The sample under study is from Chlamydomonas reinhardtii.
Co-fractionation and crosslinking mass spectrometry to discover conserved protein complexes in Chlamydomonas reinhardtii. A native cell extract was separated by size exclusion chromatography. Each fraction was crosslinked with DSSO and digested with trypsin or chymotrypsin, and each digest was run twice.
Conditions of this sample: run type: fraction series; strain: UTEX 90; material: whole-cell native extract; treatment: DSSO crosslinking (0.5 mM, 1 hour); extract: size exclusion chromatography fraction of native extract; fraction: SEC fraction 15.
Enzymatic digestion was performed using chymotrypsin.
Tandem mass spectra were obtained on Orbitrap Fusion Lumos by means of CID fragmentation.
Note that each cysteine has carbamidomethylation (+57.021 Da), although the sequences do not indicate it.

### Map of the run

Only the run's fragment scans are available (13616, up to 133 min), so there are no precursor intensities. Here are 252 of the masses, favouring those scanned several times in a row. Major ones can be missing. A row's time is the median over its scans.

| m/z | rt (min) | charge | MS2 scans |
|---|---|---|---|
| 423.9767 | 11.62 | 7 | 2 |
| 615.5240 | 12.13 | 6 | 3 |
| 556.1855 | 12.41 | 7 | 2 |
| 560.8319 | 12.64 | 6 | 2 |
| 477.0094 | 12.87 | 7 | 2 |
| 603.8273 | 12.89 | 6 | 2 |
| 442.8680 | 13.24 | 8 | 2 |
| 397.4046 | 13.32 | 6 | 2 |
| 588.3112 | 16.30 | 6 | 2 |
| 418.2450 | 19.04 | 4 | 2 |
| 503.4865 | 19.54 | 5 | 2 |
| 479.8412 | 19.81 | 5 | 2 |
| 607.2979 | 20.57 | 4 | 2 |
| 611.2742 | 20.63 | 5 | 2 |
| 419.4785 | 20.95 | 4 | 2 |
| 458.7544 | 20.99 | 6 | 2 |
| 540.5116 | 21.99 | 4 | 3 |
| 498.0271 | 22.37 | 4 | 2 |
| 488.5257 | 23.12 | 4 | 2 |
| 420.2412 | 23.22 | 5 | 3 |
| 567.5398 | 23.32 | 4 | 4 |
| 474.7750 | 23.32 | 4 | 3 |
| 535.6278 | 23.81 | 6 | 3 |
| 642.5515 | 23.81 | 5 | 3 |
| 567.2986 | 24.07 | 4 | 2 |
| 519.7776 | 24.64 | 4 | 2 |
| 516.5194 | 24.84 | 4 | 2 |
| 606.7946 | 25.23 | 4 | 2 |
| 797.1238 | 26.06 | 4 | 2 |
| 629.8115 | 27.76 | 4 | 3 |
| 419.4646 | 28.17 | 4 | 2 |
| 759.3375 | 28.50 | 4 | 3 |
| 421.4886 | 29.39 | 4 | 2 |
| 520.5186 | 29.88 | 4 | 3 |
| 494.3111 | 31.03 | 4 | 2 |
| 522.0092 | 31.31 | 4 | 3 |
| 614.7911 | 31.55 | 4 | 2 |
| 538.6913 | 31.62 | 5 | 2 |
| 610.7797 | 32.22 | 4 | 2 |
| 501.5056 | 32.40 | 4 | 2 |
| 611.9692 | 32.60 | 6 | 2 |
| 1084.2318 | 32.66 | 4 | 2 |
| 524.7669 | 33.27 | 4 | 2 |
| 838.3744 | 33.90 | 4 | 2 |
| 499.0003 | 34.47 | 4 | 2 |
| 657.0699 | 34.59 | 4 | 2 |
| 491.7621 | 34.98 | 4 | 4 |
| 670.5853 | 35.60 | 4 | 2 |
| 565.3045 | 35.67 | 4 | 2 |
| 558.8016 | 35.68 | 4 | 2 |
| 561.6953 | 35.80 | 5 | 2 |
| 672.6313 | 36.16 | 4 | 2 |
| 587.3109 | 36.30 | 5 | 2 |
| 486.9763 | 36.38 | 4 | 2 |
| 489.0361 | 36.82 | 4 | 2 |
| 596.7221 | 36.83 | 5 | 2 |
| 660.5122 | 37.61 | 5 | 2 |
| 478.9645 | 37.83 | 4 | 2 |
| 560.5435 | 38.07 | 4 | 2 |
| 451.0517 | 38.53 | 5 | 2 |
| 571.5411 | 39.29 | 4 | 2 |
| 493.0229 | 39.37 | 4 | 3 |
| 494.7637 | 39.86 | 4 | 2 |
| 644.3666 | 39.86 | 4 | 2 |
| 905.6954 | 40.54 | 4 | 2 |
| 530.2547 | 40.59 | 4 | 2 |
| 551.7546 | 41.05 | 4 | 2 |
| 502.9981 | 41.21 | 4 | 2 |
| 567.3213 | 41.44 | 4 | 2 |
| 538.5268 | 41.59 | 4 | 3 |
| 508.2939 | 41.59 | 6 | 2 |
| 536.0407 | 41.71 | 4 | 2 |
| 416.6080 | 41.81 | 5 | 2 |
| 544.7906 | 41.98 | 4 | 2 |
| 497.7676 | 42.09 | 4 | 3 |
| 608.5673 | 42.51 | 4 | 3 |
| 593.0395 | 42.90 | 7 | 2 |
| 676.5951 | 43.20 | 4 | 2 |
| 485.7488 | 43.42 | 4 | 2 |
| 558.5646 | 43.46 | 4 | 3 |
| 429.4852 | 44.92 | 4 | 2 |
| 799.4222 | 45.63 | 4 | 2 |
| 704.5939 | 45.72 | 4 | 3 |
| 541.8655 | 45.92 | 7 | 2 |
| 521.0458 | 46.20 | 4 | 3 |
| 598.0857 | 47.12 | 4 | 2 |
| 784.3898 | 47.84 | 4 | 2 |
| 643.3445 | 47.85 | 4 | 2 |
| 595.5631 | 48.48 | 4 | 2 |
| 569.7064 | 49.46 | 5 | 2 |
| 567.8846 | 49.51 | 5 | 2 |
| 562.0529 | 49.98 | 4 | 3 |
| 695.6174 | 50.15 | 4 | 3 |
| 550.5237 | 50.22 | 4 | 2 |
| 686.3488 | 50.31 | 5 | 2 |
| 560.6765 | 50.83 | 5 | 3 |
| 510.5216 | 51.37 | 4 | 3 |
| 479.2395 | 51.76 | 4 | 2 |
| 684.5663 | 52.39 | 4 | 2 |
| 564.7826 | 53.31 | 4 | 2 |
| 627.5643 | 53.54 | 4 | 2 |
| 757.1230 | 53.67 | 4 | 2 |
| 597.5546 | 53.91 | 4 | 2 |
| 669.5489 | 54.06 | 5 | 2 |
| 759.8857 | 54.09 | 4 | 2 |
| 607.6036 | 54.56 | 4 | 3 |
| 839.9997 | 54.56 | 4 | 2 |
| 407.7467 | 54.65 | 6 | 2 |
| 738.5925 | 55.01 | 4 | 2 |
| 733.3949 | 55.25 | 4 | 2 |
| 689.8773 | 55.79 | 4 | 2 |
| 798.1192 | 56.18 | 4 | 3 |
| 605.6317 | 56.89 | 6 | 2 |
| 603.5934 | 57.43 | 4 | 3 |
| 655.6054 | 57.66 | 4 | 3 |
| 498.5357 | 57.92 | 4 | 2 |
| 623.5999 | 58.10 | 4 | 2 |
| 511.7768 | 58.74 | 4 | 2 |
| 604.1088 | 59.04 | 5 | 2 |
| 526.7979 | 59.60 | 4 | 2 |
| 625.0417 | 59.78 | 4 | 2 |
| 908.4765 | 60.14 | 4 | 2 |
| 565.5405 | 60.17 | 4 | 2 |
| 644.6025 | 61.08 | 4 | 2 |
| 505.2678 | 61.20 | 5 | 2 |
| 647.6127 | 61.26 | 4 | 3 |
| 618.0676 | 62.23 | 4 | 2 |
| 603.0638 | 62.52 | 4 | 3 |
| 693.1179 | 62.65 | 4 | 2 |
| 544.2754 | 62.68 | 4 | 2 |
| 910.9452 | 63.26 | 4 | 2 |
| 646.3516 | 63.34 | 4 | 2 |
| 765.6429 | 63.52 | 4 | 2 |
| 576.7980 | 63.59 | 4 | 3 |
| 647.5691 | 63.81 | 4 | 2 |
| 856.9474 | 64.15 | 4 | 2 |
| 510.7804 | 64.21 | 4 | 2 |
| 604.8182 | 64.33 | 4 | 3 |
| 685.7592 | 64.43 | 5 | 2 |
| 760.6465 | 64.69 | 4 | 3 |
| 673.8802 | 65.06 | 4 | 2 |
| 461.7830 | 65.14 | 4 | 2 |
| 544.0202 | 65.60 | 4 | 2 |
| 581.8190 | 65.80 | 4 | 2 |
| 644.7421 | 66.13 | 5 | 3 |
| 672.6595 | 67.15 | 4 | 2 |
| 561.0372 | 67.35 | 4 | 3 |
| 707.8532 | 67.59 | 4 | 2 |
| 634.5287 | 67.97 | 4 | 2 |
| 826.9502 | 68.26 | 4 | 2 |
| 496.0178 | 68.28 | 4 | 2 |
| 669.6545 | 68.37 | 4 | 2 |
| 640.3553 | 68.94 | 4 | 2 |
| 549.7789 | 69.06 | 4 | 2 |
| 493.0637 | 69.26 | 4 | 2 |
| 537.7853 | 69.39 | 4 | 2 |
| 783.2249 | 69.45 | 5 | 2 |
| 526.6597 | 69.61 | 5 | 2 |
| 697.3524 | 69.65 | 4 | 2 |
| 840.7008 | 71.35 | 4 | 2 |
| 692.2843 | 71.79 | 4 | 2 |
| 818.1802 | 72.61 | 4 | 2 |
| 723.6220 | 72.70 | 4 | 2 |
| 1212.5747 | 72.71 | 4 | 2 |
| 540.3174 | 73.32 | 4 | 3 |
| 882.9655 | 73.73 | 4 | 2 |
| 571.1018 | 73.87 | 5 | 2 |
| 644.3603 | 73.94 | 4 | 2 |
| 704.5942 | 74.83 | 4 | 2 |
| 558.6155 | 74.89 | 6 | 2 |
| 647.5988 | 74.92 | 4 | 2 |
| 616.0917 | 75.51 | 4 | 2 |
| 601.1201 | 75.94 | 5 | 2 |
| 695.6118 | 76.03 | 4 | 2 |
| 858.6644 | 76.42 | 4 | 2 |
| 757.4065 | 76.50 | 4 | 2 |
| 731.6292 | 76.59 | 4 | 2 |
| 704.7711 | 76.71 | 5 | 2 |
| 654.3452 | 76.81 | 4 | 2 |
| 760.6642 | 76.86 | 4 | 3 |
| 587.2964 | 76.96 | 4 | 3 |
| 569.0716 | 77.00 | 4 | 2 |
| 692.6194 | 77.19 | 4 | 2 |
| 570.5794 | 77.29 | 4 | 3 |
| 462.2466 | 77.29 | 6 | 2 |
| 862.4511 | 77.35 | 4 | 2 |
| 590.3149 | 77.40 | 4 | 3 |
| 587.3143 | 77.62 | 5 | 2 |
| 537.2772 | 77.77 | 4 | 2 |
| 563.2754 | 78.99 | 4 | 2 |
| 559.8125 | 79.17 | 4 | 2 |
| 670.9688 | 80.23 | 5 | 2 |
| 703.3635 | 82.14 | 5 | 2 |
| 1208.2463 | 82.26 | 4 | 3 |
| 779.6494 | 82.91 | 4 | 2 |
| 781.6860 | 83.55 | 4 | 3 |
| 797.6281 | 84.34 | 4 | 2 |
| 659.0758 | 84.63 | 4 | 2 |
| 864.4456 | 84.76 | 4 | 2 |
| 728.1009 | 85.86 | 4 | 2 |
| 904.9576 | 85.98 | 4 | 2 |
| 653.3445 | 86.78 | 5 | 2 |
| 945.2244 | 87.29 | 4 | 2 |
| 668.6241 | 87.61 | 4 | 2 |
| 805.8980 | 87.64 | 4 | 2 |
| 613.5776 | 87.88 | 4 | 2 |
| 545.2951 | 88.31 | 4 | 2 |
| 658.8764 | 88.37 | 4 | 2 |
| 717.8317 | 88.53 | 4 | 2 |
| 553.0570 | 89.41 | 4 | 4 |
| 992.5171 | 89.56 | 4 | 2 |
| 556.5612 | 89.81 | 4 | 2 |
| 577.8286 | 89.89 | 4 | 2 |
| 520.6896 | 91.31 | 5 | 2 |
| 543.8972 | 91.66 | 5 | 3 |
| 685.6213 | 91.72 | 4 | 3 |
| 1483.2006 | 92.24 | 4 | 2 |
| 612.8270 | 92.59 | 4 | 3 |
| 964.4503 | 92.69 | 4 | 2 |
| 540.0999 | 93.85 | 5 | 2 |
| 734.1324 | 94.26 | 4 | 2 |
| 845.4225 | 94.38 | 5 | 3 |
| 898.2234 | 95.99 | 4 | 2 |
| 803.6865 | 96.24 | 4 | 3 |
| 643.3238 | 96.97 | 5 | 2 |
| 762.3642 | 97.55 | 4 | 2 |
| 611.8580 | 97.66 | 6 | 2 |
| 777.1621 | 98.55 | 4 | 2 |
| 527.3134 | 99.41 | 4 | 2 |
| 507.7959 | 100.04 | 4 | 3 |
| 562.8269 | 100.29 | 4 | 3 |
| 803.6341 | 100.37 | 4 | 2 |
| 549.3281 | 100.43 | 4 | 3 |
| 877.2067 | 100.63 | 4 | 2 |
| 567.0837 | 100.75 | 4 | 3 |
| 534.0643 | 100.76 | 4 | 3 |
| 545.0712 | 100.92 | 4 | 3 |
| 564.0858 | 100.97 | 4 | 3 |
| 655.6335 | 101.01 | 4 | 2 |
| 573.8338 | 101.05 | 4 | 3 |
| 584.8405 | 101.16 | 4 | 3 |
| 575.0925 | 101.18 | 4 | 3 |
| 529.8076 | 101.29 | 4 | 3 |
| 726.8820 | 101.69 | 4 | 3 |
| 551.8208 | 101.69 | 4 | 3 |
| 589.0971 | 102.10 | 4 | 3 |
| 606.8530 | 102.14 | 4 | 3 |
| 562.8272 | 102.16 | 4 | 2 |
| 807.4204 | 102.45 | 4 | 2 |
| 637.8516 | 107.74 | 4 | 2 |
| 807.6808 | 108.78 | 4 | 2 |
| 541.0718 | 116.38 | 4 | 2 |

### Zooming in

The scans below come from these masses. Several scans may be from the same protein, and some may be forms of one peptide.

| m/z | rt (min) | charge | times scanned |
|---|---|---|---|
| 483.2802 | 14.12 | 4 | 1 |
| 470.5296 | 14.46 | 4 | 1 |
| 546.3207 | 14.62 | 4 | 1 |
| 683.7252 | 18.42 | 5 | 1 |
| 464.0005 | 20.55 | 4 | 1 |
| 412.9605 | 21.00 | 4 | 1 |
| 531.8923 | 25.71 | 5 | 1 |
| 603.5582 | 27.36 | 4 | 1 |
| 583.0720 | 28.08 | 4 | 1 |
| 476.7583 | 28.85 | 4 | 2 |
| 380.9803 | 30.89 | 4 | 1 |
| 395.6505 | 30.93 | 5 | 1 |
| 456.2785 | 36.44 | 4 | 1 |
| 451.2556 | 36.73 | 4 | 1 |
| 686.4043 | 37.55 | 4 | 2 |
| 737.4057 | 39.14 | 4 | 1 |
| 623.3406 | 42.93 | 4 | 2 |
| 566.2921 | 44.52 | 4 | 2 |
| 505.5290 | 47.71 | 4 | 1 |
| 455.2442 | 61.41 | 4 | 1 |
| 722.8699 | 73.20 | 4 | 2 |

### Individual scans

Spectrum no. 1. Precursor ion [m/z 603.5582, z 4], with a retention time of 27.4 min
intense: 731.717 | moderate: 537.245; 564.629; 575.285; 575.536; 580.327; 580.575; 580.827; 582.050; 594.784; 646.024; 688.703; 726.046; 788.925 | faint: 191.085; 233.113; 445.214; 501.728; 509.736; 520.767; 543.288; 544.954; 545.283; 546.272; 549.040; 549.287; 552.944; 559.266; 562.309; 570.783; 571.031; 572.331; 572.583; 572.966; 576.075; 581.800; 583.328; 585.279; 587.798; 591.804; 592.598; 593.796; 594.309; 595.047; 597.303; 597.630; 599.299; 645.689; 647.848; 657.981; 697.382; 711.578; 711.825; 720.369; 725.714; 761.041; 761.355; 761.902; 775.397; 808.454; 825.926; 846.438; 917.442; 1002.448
Top hit: SMEERKQEVEVHRDGLRAEL
Match confidence: firm
Also possible: none found
Assignments:
- y(10)^2, 583.328
- y(11)^2, 647.848
- y(12)^2, 697.382
- y(13)^2, 761.902
- y(14)^2, 825.926
- y(16)^3, 645.689
- y(17)^3, 688.703
- y(18)^3, 731.717
- y(18)^4, 549.040
- y(19)^3, 775.397
- y(19)^4, 581.800
- b(6), 761.355
- b(7)^2, 445.214
- b(8)^2, 509.736
- b(9)^2, 559.266
- b(14)^3, 585.279
- a(2), 191.085
- parent-NH3^4, 599.299
- int(EERK), 543.288
- y(19)^4 13C, 582.050
- y(16)^3 13C, 646.024

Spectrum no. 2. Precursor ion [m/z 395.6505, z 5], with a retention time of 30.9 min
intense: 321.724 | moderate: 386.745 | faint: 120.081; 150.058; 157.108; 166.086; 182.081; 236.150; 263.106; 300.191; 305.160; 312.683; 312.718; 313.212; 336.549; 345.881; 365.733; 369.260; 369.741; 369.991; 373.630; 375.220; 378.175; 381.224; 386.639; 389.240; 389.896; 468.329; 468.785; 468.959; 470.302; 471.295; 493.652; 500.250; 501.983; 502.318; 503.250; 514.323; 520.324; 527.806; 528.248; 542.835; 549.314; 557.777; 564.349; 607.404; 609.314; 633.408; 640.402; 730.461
Top hit: AKQPAQKLAVGIKAVPNKL
Match confidence: fair
Also possible: LRVVPNKLLGVLLMAAVPA - speculative
The fragments do not clearly separate these candidates.
Assignments (first sequence):
- y(4), 471.295
- y(4)^2, 236.150
- y(9)^2, 470.302
- y(14)^3, 493.652
- b(9)^2, 468.785
- b(10)^3, 345.881
- b(14)^3, 468.959
- b(15)^3, 501.983
- b(15)^3 13C, 502.318

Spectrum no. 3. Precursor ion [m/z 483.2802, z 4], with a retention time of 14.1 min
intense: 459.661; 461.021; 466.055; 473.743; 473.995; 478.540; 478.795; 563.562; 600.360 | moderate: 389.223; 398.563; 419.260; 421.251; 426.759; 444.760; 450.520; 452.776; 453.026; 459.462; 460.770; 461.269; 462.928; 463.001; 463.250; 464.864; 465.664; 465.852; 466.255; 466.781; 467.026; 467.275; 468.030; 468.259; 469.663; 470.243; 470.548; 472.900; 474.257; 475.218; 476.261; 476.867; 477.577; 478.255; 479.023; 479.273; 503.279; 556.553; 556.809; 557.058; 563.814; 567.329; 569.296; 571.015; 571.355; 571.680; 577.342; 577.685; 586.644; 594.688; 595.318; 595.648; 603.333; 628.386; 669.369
Top hit: VRNGLEKKVEKSRKQM
Match confidence: good
Also possible: none found
Assignments:
- y(6)^2, 389.223
- y(8)^2, 503.279
- y(9)^2, 567.329
- y(10)^3, 421.251
- b(6), 669.369
- b(10)^2, 577.342
- parent-NH3^4, 479.023
- parent-NH3^4 13C, 479.273

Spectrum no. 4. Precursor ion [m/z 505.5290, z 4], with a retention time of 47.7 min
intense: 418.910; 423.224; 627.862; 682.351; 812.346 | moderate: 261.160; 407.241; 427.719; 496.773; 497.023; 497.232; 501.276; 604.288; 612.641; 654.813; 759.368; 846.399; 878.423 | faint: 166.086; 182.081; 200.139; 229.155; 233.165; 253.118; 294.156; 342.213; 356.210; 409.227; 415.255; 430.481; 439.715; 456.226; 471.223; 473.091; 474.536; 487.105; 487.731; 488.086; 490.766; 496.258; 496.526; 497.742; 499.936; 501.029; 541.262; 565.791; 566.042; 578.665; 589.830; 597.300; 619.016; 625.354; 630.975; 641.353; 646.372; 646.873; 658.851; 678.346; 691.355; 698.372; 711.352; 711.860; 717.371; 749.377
Top hit: RADLNGTLEKLQTREKF
Match confidence: tentative
Also possible: none found
Assignments:
- y(1), 166.086
- y(3), 423.224
- y(9)^2, 589.830
- y(10)^2, 646.372
- b(7)-NH3, 711.352
- parent-H2O^4, 501.029
- parent-NH3^4, 501.276
- y(10)^2 13C, 646.873

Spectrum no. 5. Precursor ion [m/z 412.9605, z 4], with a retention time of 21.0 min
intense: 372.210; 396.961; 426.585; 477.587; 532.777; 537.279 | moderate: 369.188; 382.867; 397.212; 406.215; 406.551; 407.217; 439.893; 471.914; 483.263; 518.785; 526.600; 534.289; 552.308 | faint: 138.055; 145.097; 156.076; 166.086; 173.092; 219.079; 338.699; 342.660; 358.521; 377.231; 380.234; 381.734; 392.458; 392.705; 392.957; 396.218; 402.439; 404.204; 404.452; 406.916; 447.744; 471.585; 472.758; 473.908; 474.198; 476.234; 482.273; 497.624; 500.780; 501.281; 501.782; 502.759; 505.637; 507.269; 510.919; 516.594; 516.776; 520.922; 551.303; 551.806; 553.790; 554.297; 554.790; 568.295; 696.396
Top hit: AM[+15.9949]LTNHATDRAIRY
Match confidence: firm
Also possible: none found
Assignments:
- y(7)^2, 447.744
- y(8)^2, 483.263
- y(10)^3, 406.215
- y(11)^3, 439.893
- y(12)^3, 477.587
- y(13)^3, 526.600
- b(2), 219.079
- b(6)^2, 342.660
- parent-CH4SO^4, 396.961
- parent-CH4SO^4 13C, 397.212
- y(10)^3 13C, 406.551

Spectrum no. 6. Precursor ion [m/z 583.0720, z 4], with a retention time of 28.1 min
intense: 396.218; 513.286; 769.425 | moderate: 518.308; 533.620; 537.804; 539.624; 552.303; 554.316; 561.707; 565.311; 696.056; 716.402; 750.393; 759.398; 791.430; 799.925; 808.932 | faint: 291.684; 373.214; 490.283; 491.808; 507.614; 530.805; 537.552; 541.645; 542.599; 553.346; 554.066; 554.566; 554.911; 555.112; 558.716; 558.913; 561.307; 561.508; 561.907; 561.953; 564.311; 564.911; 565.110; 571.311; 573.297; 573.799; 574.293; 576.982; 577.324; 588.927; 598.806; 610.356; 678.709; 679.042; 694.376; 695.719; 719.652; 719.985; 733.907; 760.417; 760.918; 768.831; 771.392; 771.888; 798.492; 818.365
Top hit: DKDAEGKRRTVPLAPGDKVLY picked at isotope +1
Match confidence: good
Also possible: none found
Assignments:
- y(6), 694.376
- y(7), 791.430
- y(7)^2, 396.218
- y(19)^3, 695.719
- y(20)^4, 554.066
- b(13)^2, 733.907
- b(14)^2, 769.425
- b(14)^3, 513.286
- b(19)^3, 678.709
- b(20)^3, 716.402
- b(14)-H2O^2, 760.417
- b(14)-NH3^2, 760.918
- int(PGDKVL), 610.356
- y(20)^4 13C, 554.316
- y(20)^4 13C2, 554.566
- b(19)^3 13C, 679.042
- y(19)^3 13C, 696.056

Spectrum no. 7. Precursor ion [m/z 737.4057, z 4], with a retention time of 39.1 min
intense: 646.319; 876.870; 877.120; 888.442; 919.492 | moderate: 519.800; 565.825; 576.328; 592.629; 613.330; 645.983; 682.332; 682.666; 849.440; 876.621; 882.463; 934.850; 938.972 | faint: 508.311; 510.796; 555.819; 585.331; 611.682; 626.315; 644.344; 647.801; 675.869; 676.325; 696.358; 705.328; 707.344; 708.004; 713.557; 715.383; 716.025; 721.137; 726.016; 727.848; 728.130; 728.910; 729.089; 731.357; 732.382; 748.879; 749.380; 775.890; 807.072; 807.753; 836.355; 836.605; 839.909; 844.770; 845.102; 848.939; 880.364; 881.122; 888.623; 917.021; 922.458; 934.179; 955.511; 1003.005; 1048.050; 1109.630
Top hit: unknown

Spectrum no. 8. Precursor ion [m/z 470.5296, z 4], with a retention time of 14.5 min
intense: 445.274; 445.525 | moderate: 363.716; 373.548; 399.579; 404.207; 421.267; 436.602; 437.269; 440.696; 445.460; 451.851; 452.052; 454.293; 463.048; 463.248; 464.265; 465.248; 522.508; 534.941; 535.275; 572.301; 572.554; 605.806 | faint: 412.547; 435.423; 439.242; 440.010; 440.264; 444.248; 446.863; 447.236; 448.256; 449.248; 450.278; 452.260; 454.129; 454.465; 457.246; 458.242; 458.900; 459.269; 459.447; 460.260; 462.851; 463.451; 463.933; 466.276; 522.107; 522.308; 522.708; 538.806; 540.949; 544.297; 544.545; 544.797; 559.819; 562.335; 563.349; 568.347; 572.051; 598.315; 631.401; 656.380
Top hit: IRAVQDAEVRPKARKAA
Match confidence: tentative
Also possible: none found
Assignments:
- y(10)^2, 563.349
- y(11)^3, 399.579
- y(12)^2, 656.380
- b(5), 568.347
- parent-NH3^4, 466.276

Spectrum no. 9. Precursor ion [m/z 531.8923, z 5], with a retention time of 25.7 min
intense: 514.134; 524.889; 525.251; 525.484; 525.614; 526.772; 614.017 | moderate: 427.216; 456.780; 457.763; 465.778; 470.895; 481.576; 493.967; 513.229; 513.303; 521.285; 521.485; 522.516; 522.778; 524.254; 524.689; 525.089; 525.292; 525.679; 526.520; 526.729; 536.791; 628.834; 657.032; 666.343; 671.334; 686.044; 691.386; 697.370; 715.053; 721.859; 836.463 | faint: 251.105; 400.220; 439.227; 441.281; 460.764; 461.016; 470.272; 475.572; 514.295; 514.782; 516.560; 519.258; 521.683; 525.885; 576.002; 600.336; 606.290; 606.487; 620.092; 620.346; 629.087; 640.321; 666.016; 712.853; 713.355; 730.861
Top hit: KAEAISSENM[+15.9949]VLNEKGEKVPLPKK
Match confidence: good
Also possible: none found
Assignments:
- y(13)^3, 493.967
- y(15)^3, 576.002
- y(16)^3, 614.017
- y(17)^3, 657.032
- y(18)^3, 686.044
- y(19)^3, 715.053
- b(4), 400.220
- b(5), 513.303
- b(6), 600.336

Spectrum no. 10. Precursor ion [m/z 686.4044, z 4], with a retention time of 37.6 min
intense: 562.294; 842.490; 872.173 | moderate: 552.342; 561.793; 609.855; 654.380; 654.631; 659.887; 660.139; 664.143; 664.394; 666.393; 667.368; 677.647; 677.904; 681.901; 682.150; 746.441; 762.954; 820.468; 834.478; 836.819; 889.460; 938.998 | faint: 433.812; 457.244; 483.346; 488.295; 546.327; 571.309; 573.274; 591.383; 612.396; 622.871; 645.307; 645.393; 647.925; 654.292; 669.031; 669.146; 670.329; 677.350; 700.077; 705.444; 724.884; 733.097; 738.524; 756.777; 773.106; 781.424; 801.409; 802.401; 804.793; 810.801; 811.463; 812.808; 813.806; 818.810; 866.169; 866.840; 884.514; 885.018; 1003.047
Top hit: KLAIAIKKVSELDDDKTKTVASVAKA
Match confidence: firm
Also possible: none found
Assignments:
- y(6), 546.327
- y(7), 645.393
- y(8), 746.441
- y(10)^2, 488.295
- y(11)^2, 552.342
- y(12)^2, 609.855
- y(13)^2, 667.368
- y(14)^2, 724.884
- y(15)^2, 781.424
- y(17)^2, 889.460
- y(18)^2, 938.998
- y(19)^2, 1003.047
- y(19)^3, 669.031
- y(22)^3, 773.106
- y(23)^3, 810.801
- y(24)^3, 834.478
- y(25)^3, 872.173
- y(25)^4, 654.380
- b(7), 738.524
- b(8)^2, 433.812
- b(9)^2, 483.346
- b(11)^2, 591.383
- b(12)^2, 647.925
- b(13)^2, 705.444
- b(14)^2, 762.954
- b(15)^2, 820.468
- b(16)^2, 884.514
- b(18)^3, 666.393
- b(19)^3, 700.077
- b(20)^3, 733.097
- b(21)^3, 756.777
- b(23)^3, 818.810
- b(24)^3, 842.490
- b(15)-H2O^2, 811.463
- parent-H2O^4, 681.901
- parent-NH3^4, 682.150
- y(25)^4 13C, 654.631
- b(16)^2 13C, 885.018

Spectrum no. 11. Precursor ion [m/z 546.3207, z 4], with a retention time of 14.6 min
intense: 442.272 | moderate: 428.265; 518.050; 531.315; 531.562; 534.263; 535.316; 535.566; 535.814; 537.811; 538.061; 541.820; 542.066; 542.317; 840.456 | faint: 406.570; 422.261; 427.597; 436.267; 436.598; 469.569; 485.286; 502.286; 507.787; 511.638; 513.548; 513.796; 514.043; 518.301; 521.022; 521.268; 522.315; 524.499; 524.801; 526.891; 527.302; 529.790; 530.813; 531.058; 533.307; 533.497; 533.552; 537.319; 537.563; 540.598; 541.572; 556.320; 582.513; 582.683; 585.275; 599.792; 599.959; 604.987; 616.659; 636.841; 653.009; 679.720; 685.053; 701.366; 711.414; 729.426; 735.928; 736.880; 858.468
Top hit: KAARERKATRREERLAAGL
Match confidence: good
Also possible: none found
Assignments:
- y(7), 729.426
- y(8), 858.468
- y(9)^2, 507.787
- y(13)^2, 735.928
- b(5), 556.320
- b(11)^3, 442.272
- b(12)^3, 485.286
- y(7)-H2O, 711.414
- y(8)-H2O, 840.456
- parent-H2O^4, 541.820
- parent-NH3^4, 542.066
- parent-NH3^4 13C, 542.317

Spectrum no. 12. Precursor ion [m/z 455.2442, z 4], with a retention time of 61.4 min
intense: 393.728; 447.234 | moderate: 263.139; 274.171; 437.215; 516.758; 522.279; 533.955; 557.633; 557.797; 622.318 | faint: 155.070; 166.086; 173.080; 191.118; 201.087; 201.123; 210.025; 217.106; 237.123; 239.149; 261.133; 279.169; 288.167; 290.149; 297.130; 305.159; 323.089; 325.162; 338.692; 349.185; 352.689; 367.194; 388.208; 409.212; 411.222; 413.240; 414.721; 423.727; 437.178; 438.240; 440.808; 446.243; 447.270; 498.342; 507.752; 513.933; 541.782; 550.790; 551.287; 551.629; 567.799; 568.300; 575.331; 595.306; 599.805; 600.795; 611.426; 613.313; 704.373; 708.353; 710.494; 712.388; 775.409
Top hit: FARTVEAAADLKEHLF
Match confidence: firm
Also possible: none found
Assignments:
- y(1), 166.086
- y(2), 279.169
- y(6)^2, 393.728
- y(9)^2, 522.279
- y(10)^2, 557.797
- y(11)^2, 622.318
- y(14)^3, 533.955
- y(15)^3, 557.633
- b(5), 575.331
- b(5)^2, 288.167
- b(6), 704.373
- b(6)^2, 352.689
- b(7), 775.409
- b(7)^2, 388.208
- b(8)^2, 423.727
- b(10)^2, 516.758
- b(14)^3, 513.933
- b(15)^3, 551.629
- y(11)-H2O^2, 613.313
- b(8)-H2O^2, 414.721
- b(10)-H2O^2, 507.752
- a(2), 191.118
- int(EA), 201.087
- int(TV), 201.123

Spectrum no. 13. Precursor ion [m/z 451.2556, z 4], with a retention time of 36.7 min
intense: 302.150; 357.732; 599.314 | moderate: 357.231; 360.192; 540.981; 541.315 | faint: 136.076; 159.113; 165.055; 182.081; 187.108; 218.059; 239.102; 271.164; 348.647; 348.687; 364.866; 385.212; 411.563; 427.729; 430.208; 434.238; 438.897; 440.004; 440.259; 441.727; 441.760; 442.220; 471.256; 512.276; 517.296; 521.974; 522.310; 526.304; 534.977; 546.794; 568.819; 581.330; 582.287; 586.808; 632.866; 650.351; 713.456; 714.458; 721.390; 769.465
Top hit: RLLEEQGRVVRGGLGY
Match confidence: good
Also possible: none found
Assignments:
- y(1), 182.081
- y(2), 239.102
- y(7), 721.390
- y(10)^2, 517.296
- y(11)^2, 581.330
- b(6)^2, 385.212
- b(9)^2, 541.315
- b(14)^3, 521.974
- b(15)^3, 540.981
- immonium Y, 136.076
- b(14)^3 13C, 522.310

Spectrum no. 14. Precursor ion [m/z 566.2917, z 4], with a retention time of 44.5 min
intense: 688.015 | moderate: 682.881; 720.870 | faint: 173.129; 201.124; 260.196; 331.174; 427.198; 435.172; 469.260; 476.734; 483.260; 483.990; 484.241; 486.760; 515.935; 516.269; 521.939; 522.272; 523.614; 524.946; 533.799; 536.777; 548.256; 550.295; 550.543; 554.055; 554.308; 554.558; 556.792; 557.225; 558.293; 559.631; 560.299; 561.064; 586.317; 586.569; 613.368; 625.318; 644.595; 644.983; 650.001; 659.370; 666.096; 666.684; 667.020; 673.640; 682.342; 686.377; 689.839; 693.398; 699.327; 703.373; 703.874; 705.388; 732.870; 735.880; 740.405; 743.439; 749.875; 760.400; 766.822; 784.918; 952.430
Top hit: TVNNVKDLELLM[+15.9949]M[+15.9949]HNRRF
Match confidence: tentative
Also possible: none found
Assignments:
- y(9)^2, 625.318
- y(10)^2, 689.839
- y(15)^3, 650.001
- y(16)^3, 688.015
- b(2), 201.124
- a(2), 173.129
- parent-CH4SO^4, 550.295
- parent-CH4SO^4 13C, 550.543

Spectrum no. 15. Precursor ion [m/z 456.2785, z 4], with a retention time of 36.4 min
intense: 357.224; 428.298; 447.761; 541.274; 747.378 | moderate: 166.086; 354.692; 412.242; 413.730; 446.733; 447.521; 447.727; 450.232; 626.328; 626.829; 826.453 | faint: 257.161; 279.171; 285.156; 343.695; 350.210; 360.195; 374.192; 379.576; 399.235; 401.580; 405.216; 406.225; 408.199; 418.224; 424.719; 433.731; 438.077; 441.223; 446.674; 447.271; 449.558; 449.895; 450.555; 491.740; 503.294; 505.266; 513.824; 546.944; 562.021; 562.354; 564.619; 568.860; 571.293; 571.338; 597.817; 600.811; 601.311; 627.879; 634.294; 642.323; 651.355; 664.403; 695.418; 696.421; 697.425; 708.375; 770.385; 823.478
Top hit: no confident match

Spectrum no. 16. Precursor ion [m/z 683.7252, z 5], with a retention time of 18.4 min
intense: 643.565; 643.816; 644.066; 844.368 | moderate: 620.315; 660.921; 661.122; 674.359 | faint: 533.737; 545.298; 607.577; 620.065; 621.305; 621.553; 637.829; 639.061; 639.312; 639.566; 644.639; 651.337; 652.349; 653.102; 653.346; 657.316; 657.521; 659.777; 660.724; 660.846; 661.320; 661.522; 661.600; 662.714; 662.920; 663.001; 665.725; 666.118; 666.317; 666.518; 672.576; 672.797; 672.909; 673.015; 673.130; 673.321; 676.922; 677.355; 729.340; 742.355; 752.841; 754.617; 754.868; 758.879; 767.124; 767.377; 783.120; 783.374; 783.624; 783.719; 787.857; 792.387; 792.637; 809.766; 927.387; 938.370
Top hit: DGLDAKEDARLSPDAASKAGKHDKPSKCDTCA
Match confidence: tentative
Also possible: none found
Assignments:
- y(8), 938.370
- y(9)^2, 533.737
- y(11)^2, 659.777
- y(14)^2, 787.857
- y(18)^3, 644.639
- y(31)^5, 660.724
- b(7), 729.340
- b(8), 844.368
- b(14)^2, 742.355
- b(23)^3, 783.719
- y(31)^5 13C, 660.921
- y(31)^5 13C2, 661.122
- y(31)^5 13C3, 661.320

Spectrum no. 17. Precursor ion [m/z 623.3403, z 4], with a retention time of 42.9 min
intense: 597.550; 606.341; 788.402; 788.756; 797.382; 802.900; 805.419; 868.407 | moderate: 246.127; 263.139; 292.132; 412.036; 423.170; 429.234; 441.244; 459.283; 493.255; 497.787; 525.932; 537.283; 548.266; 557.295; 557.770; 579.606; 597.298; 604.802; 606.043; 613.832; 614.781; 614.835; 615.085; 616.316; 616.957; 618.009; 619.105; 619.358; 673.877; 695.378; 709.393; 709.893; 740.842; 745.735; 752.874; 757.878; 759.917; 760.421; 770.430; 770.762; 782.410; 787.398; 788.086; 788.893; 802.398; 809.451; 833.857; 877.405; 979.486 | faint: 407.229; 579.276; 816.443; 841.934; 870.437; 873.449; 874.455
Top hit: KQVMEEKVTATNVDIARVAPKY
Match confidence: good
Also possible: none found
Assignments:
- y(3), 407.229
- y(8)^2, 459.283
- y(12)^2, 673.877
- y(13)^2, 709.393
- y(14)^2, 759.917
- y(15)^2, 809.451
- y(21)^3, 788.086
- b(5), 616.316
- b(7), 873.449
- b(9)^2, 537.283
- b(14)^2, 787.398
- b(19)^3, 695.378
- b(21)^3, 770.430
- y(11)-NH3^2, 614.835
- y(13)^2 13C, 709.893
- y(14)^2 13C, 760.421
- b(21)^3 13C, 770.762
- b(7) 13C, 874.455

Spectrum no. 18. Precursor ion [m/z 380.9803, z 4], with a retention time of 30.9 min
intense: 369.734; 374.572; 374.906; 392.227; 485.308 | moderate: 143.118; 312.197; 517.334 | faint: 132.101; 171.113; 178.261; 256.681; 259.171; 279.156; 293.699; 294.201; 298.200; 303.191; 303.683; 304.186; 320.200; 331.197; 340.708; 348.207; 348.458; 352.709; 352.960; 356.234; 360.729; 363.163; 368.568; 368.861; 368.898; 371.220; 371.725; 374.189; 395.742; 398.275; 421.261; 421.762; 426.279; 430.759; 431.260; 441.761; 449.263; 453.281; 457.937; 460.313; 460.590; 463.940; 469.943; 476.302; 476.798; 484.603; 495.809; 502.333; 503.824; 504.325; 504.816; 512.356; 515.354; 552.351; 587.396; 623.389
Top hit: RLLREDVHRITL
Match confidence: good
Also possible: none found
Assignments:
- y(1), 132.101
- y(4), 502.333
- y(5)^2, 320.200
- y(6)^2, 369.734
- b(6)^2, 392.227
- b(7)^2, 441.761
- b(11)^3, 463.940
- y(4)-NH3, 485.308
- y(6)-H2O^2, 360.729

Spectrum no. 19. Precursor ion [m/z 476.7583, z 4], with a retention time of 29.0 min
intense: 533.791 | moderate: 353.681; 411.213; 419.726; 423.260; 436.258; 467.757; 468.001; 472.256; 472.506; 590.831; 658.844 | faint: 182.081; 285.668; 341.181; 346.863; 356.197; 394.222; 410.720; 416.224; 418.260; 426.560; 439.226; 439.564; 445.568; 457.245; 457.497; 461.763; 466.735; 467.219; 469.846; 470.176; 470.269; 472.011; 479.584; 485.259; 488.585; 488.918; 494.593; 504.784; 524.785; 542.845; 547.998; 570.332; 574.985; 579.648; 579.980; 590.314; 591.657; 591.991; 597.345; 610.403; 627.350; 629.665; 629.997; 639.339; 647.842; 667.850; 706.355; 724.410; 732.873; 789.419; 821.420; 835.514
Top hit: GSNAKTRHTLPNGFLKY
Match confidence: good
Also possible: none found
Assignments:
- y(1), 182.081
- y(3), 423.260
- y(4), 570.332
- y(4)^2, 285.668
- y(5), 627.350
- y(7)^2, 419.726
- b(10)^2, 533.791
- b(10)^3, 356.197
- b(12)^2, 639.339
- b(12)^3, 426.560
- b(13)^2, 667.850
- b(13)^3, 445.568
- b(14)^3, 494.593
- b(16)^3, 574.985
- y(7)-NH3, 821.420
- y(7)-NH3^2, 411.213
- y(8)-NH3^2, 467.757
- b(10)-H2O^2, 524.785
- b(13)-H2O^2, 658.844
- b(14)-NH3^2, 732.873
- b(15)-NH3^2, 789.419
- parent-H2O^4, 472.256
- parent-NH3^4, 472.506

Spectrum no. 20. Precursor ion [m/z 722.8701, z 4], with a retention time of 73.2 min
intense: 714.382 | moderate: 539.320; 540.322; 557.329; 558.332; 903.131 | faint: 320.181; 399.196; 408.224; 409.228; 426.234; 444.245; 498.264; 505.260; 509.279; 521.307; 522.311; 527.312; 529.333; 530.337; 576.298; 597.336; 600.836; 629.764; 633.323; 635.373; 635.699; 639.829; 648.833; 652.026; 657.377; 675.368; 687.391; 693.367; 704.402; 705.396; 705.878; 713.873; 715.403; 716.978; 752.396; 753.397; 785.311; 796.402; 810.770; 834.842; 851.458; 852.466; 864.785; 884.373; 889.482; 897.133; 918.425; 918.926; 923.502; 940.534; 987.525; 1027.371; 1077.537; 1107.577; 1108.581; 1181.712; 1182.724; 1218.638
Top hit: LLADVVVTEIPEKEKAPAPAAGGGDYDY
Match confidence: tentative
Also possible: none found
Assignments:
- y(18)^2, 918.425
- b(9), 940.534
- b(13)^2, 704.402
- b(18)^3, 635.373
- b(26)^3, 864.785
- b(27)^3, 903.131
- y(18)^2 13C, 918.926

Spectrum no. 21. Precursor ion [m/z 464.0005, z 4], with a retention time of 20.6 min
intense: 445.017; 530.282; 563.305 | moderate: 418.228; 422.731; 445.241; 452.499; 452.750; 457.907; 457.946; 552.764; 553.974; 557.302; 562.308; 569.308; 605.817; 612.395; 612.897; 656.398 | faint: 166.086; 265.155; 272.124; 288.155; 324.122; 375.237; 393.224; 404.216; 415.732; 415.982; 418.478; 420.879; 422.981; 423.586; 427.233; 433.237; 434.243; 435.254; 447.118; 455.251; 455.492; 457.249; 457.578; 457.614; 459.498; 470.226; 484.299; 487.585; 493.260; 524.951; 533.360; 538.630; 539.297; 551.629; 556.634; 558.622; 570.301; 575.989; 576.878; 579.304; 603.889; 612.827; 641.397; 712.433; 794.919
Top hit: GRRLATCSSDRTVKVF
Match confidence: good
Also possible: none found
Assignments:
- y(1), 166.086
- y(2), 265.155
- y(6)^2, 375.237
- b(10)^2, 552.764
- b(11)^3, 420.879
- b(13)^3, 487.585
- b(14)^2, 794.919
- b(14)^3, 530.282
- b(15)^3, 563.305
- parent-H2O^4, 459.498

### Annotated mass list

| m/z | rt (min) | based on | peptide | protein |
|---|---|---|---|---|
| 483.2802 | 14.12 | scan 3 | VRNGLEKKVEKSRKQM | 40S ribosomal protein S24 (A8I0I1) |
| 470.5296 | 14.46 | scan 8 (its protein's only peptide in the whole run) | IRAVQDAEVRPKARKAA (uncertain) | Uncharacterized protein (A0A2K3DTR4), if the peptide is right (rests on one peptide) |
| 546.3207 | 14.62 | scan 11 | KAARERKATRREERLAAGL | Ribosomal protein L19 (A8IA18) |
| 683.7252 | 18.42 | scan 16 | DGLDAKEDARLSPDAASKAGKHDKPSKCDTCA (uncertain) | Uncharacterized protein (A0A2K3CVL2), if the peptide is right |
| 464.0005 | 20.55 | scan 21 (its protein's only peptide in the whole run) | GRRLATCSSDRTVKVF | Uncharacterized protein (A8JD99) (rests on one peptide) |
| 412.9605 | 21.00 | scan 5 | AM[+15.9949]LTNHATDRAIRY | Coatomer subunit beta (A0A2K3DTG4) |
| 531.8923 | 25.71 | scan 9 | KAEAISSENM[+15.9949]VLNEKGEKVPLPKK | ATP2 |
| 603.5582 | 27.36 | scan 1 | SMEERKQEVEVHRDGLRAEL | CCDC39 |
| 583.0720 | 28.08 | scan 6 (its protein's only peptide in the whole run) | DKDAEGKRRTVPLAPGDKVLY picked at isotope +1 | 20 kDa chaperonin, chloroplastic (A8IJY7) (rests on one peptide) |
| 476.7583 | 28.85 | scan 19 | GSNAKTRHTLPNGFLKY | Uncharacterized protein (A8J2G4) |
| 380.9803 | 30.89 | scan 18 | RLLREDVHRITL | CCDC39 |
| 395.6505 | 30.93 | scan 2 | AKQPAQKLAVGIKAVPNKL (uncertain) | Uncharacterized protein (A8HVP7), if the peptide is right |
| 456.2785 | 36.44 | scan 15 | no label | - |
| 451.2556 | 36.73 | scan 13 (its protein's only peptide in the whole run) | RLLEEQGRVVRGGLGY | HTH three-helical bundle domain-containing protein (A0A2K3DQM7) (rests on one peptide) |
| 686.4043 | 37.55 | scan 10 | KLAIAIKKVSELDDDKTKTVASVAKA | Uncharacterized protein (A8HVP7) |
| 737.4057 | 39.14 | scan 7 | no label | - |
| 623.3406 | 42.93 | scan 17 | KQVMEEKVTATNVDIARVAPKY | Proteasome subunit alpha type (A8J6K9) |
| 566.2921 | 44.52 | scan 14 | TVNNVKDLELLM[+15.9949]M[+15.9949]HNRRF (uncertain) | Uncharacterized protein (A8J2G4), if the peptide is right |
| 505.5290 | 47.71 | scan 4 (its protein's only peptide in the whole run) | RADLNGTLEKLQTREKF (only a guess) | IFT57, if the peptide is right (rests on one peptide) |
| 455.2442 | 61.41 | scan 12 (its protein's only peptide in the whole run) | FARTVEAAADLKEHLF | Uncharacterized protein (A0A2K3DAN2) (rests on one peptide) |
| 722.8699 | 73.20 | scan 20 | LLADVVVTEIPEKEKAPAPAAGGGDYDY (uncertain) | Uncharacterized protein (A8ITH8), if the peptide is right |

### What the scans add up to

- Scans 1 and 18: 2 peptides of Coiled-coil domain-containing protein 39 (CCDC39, A8IQE0). These scans cover residues 574-605 of its 894 residues.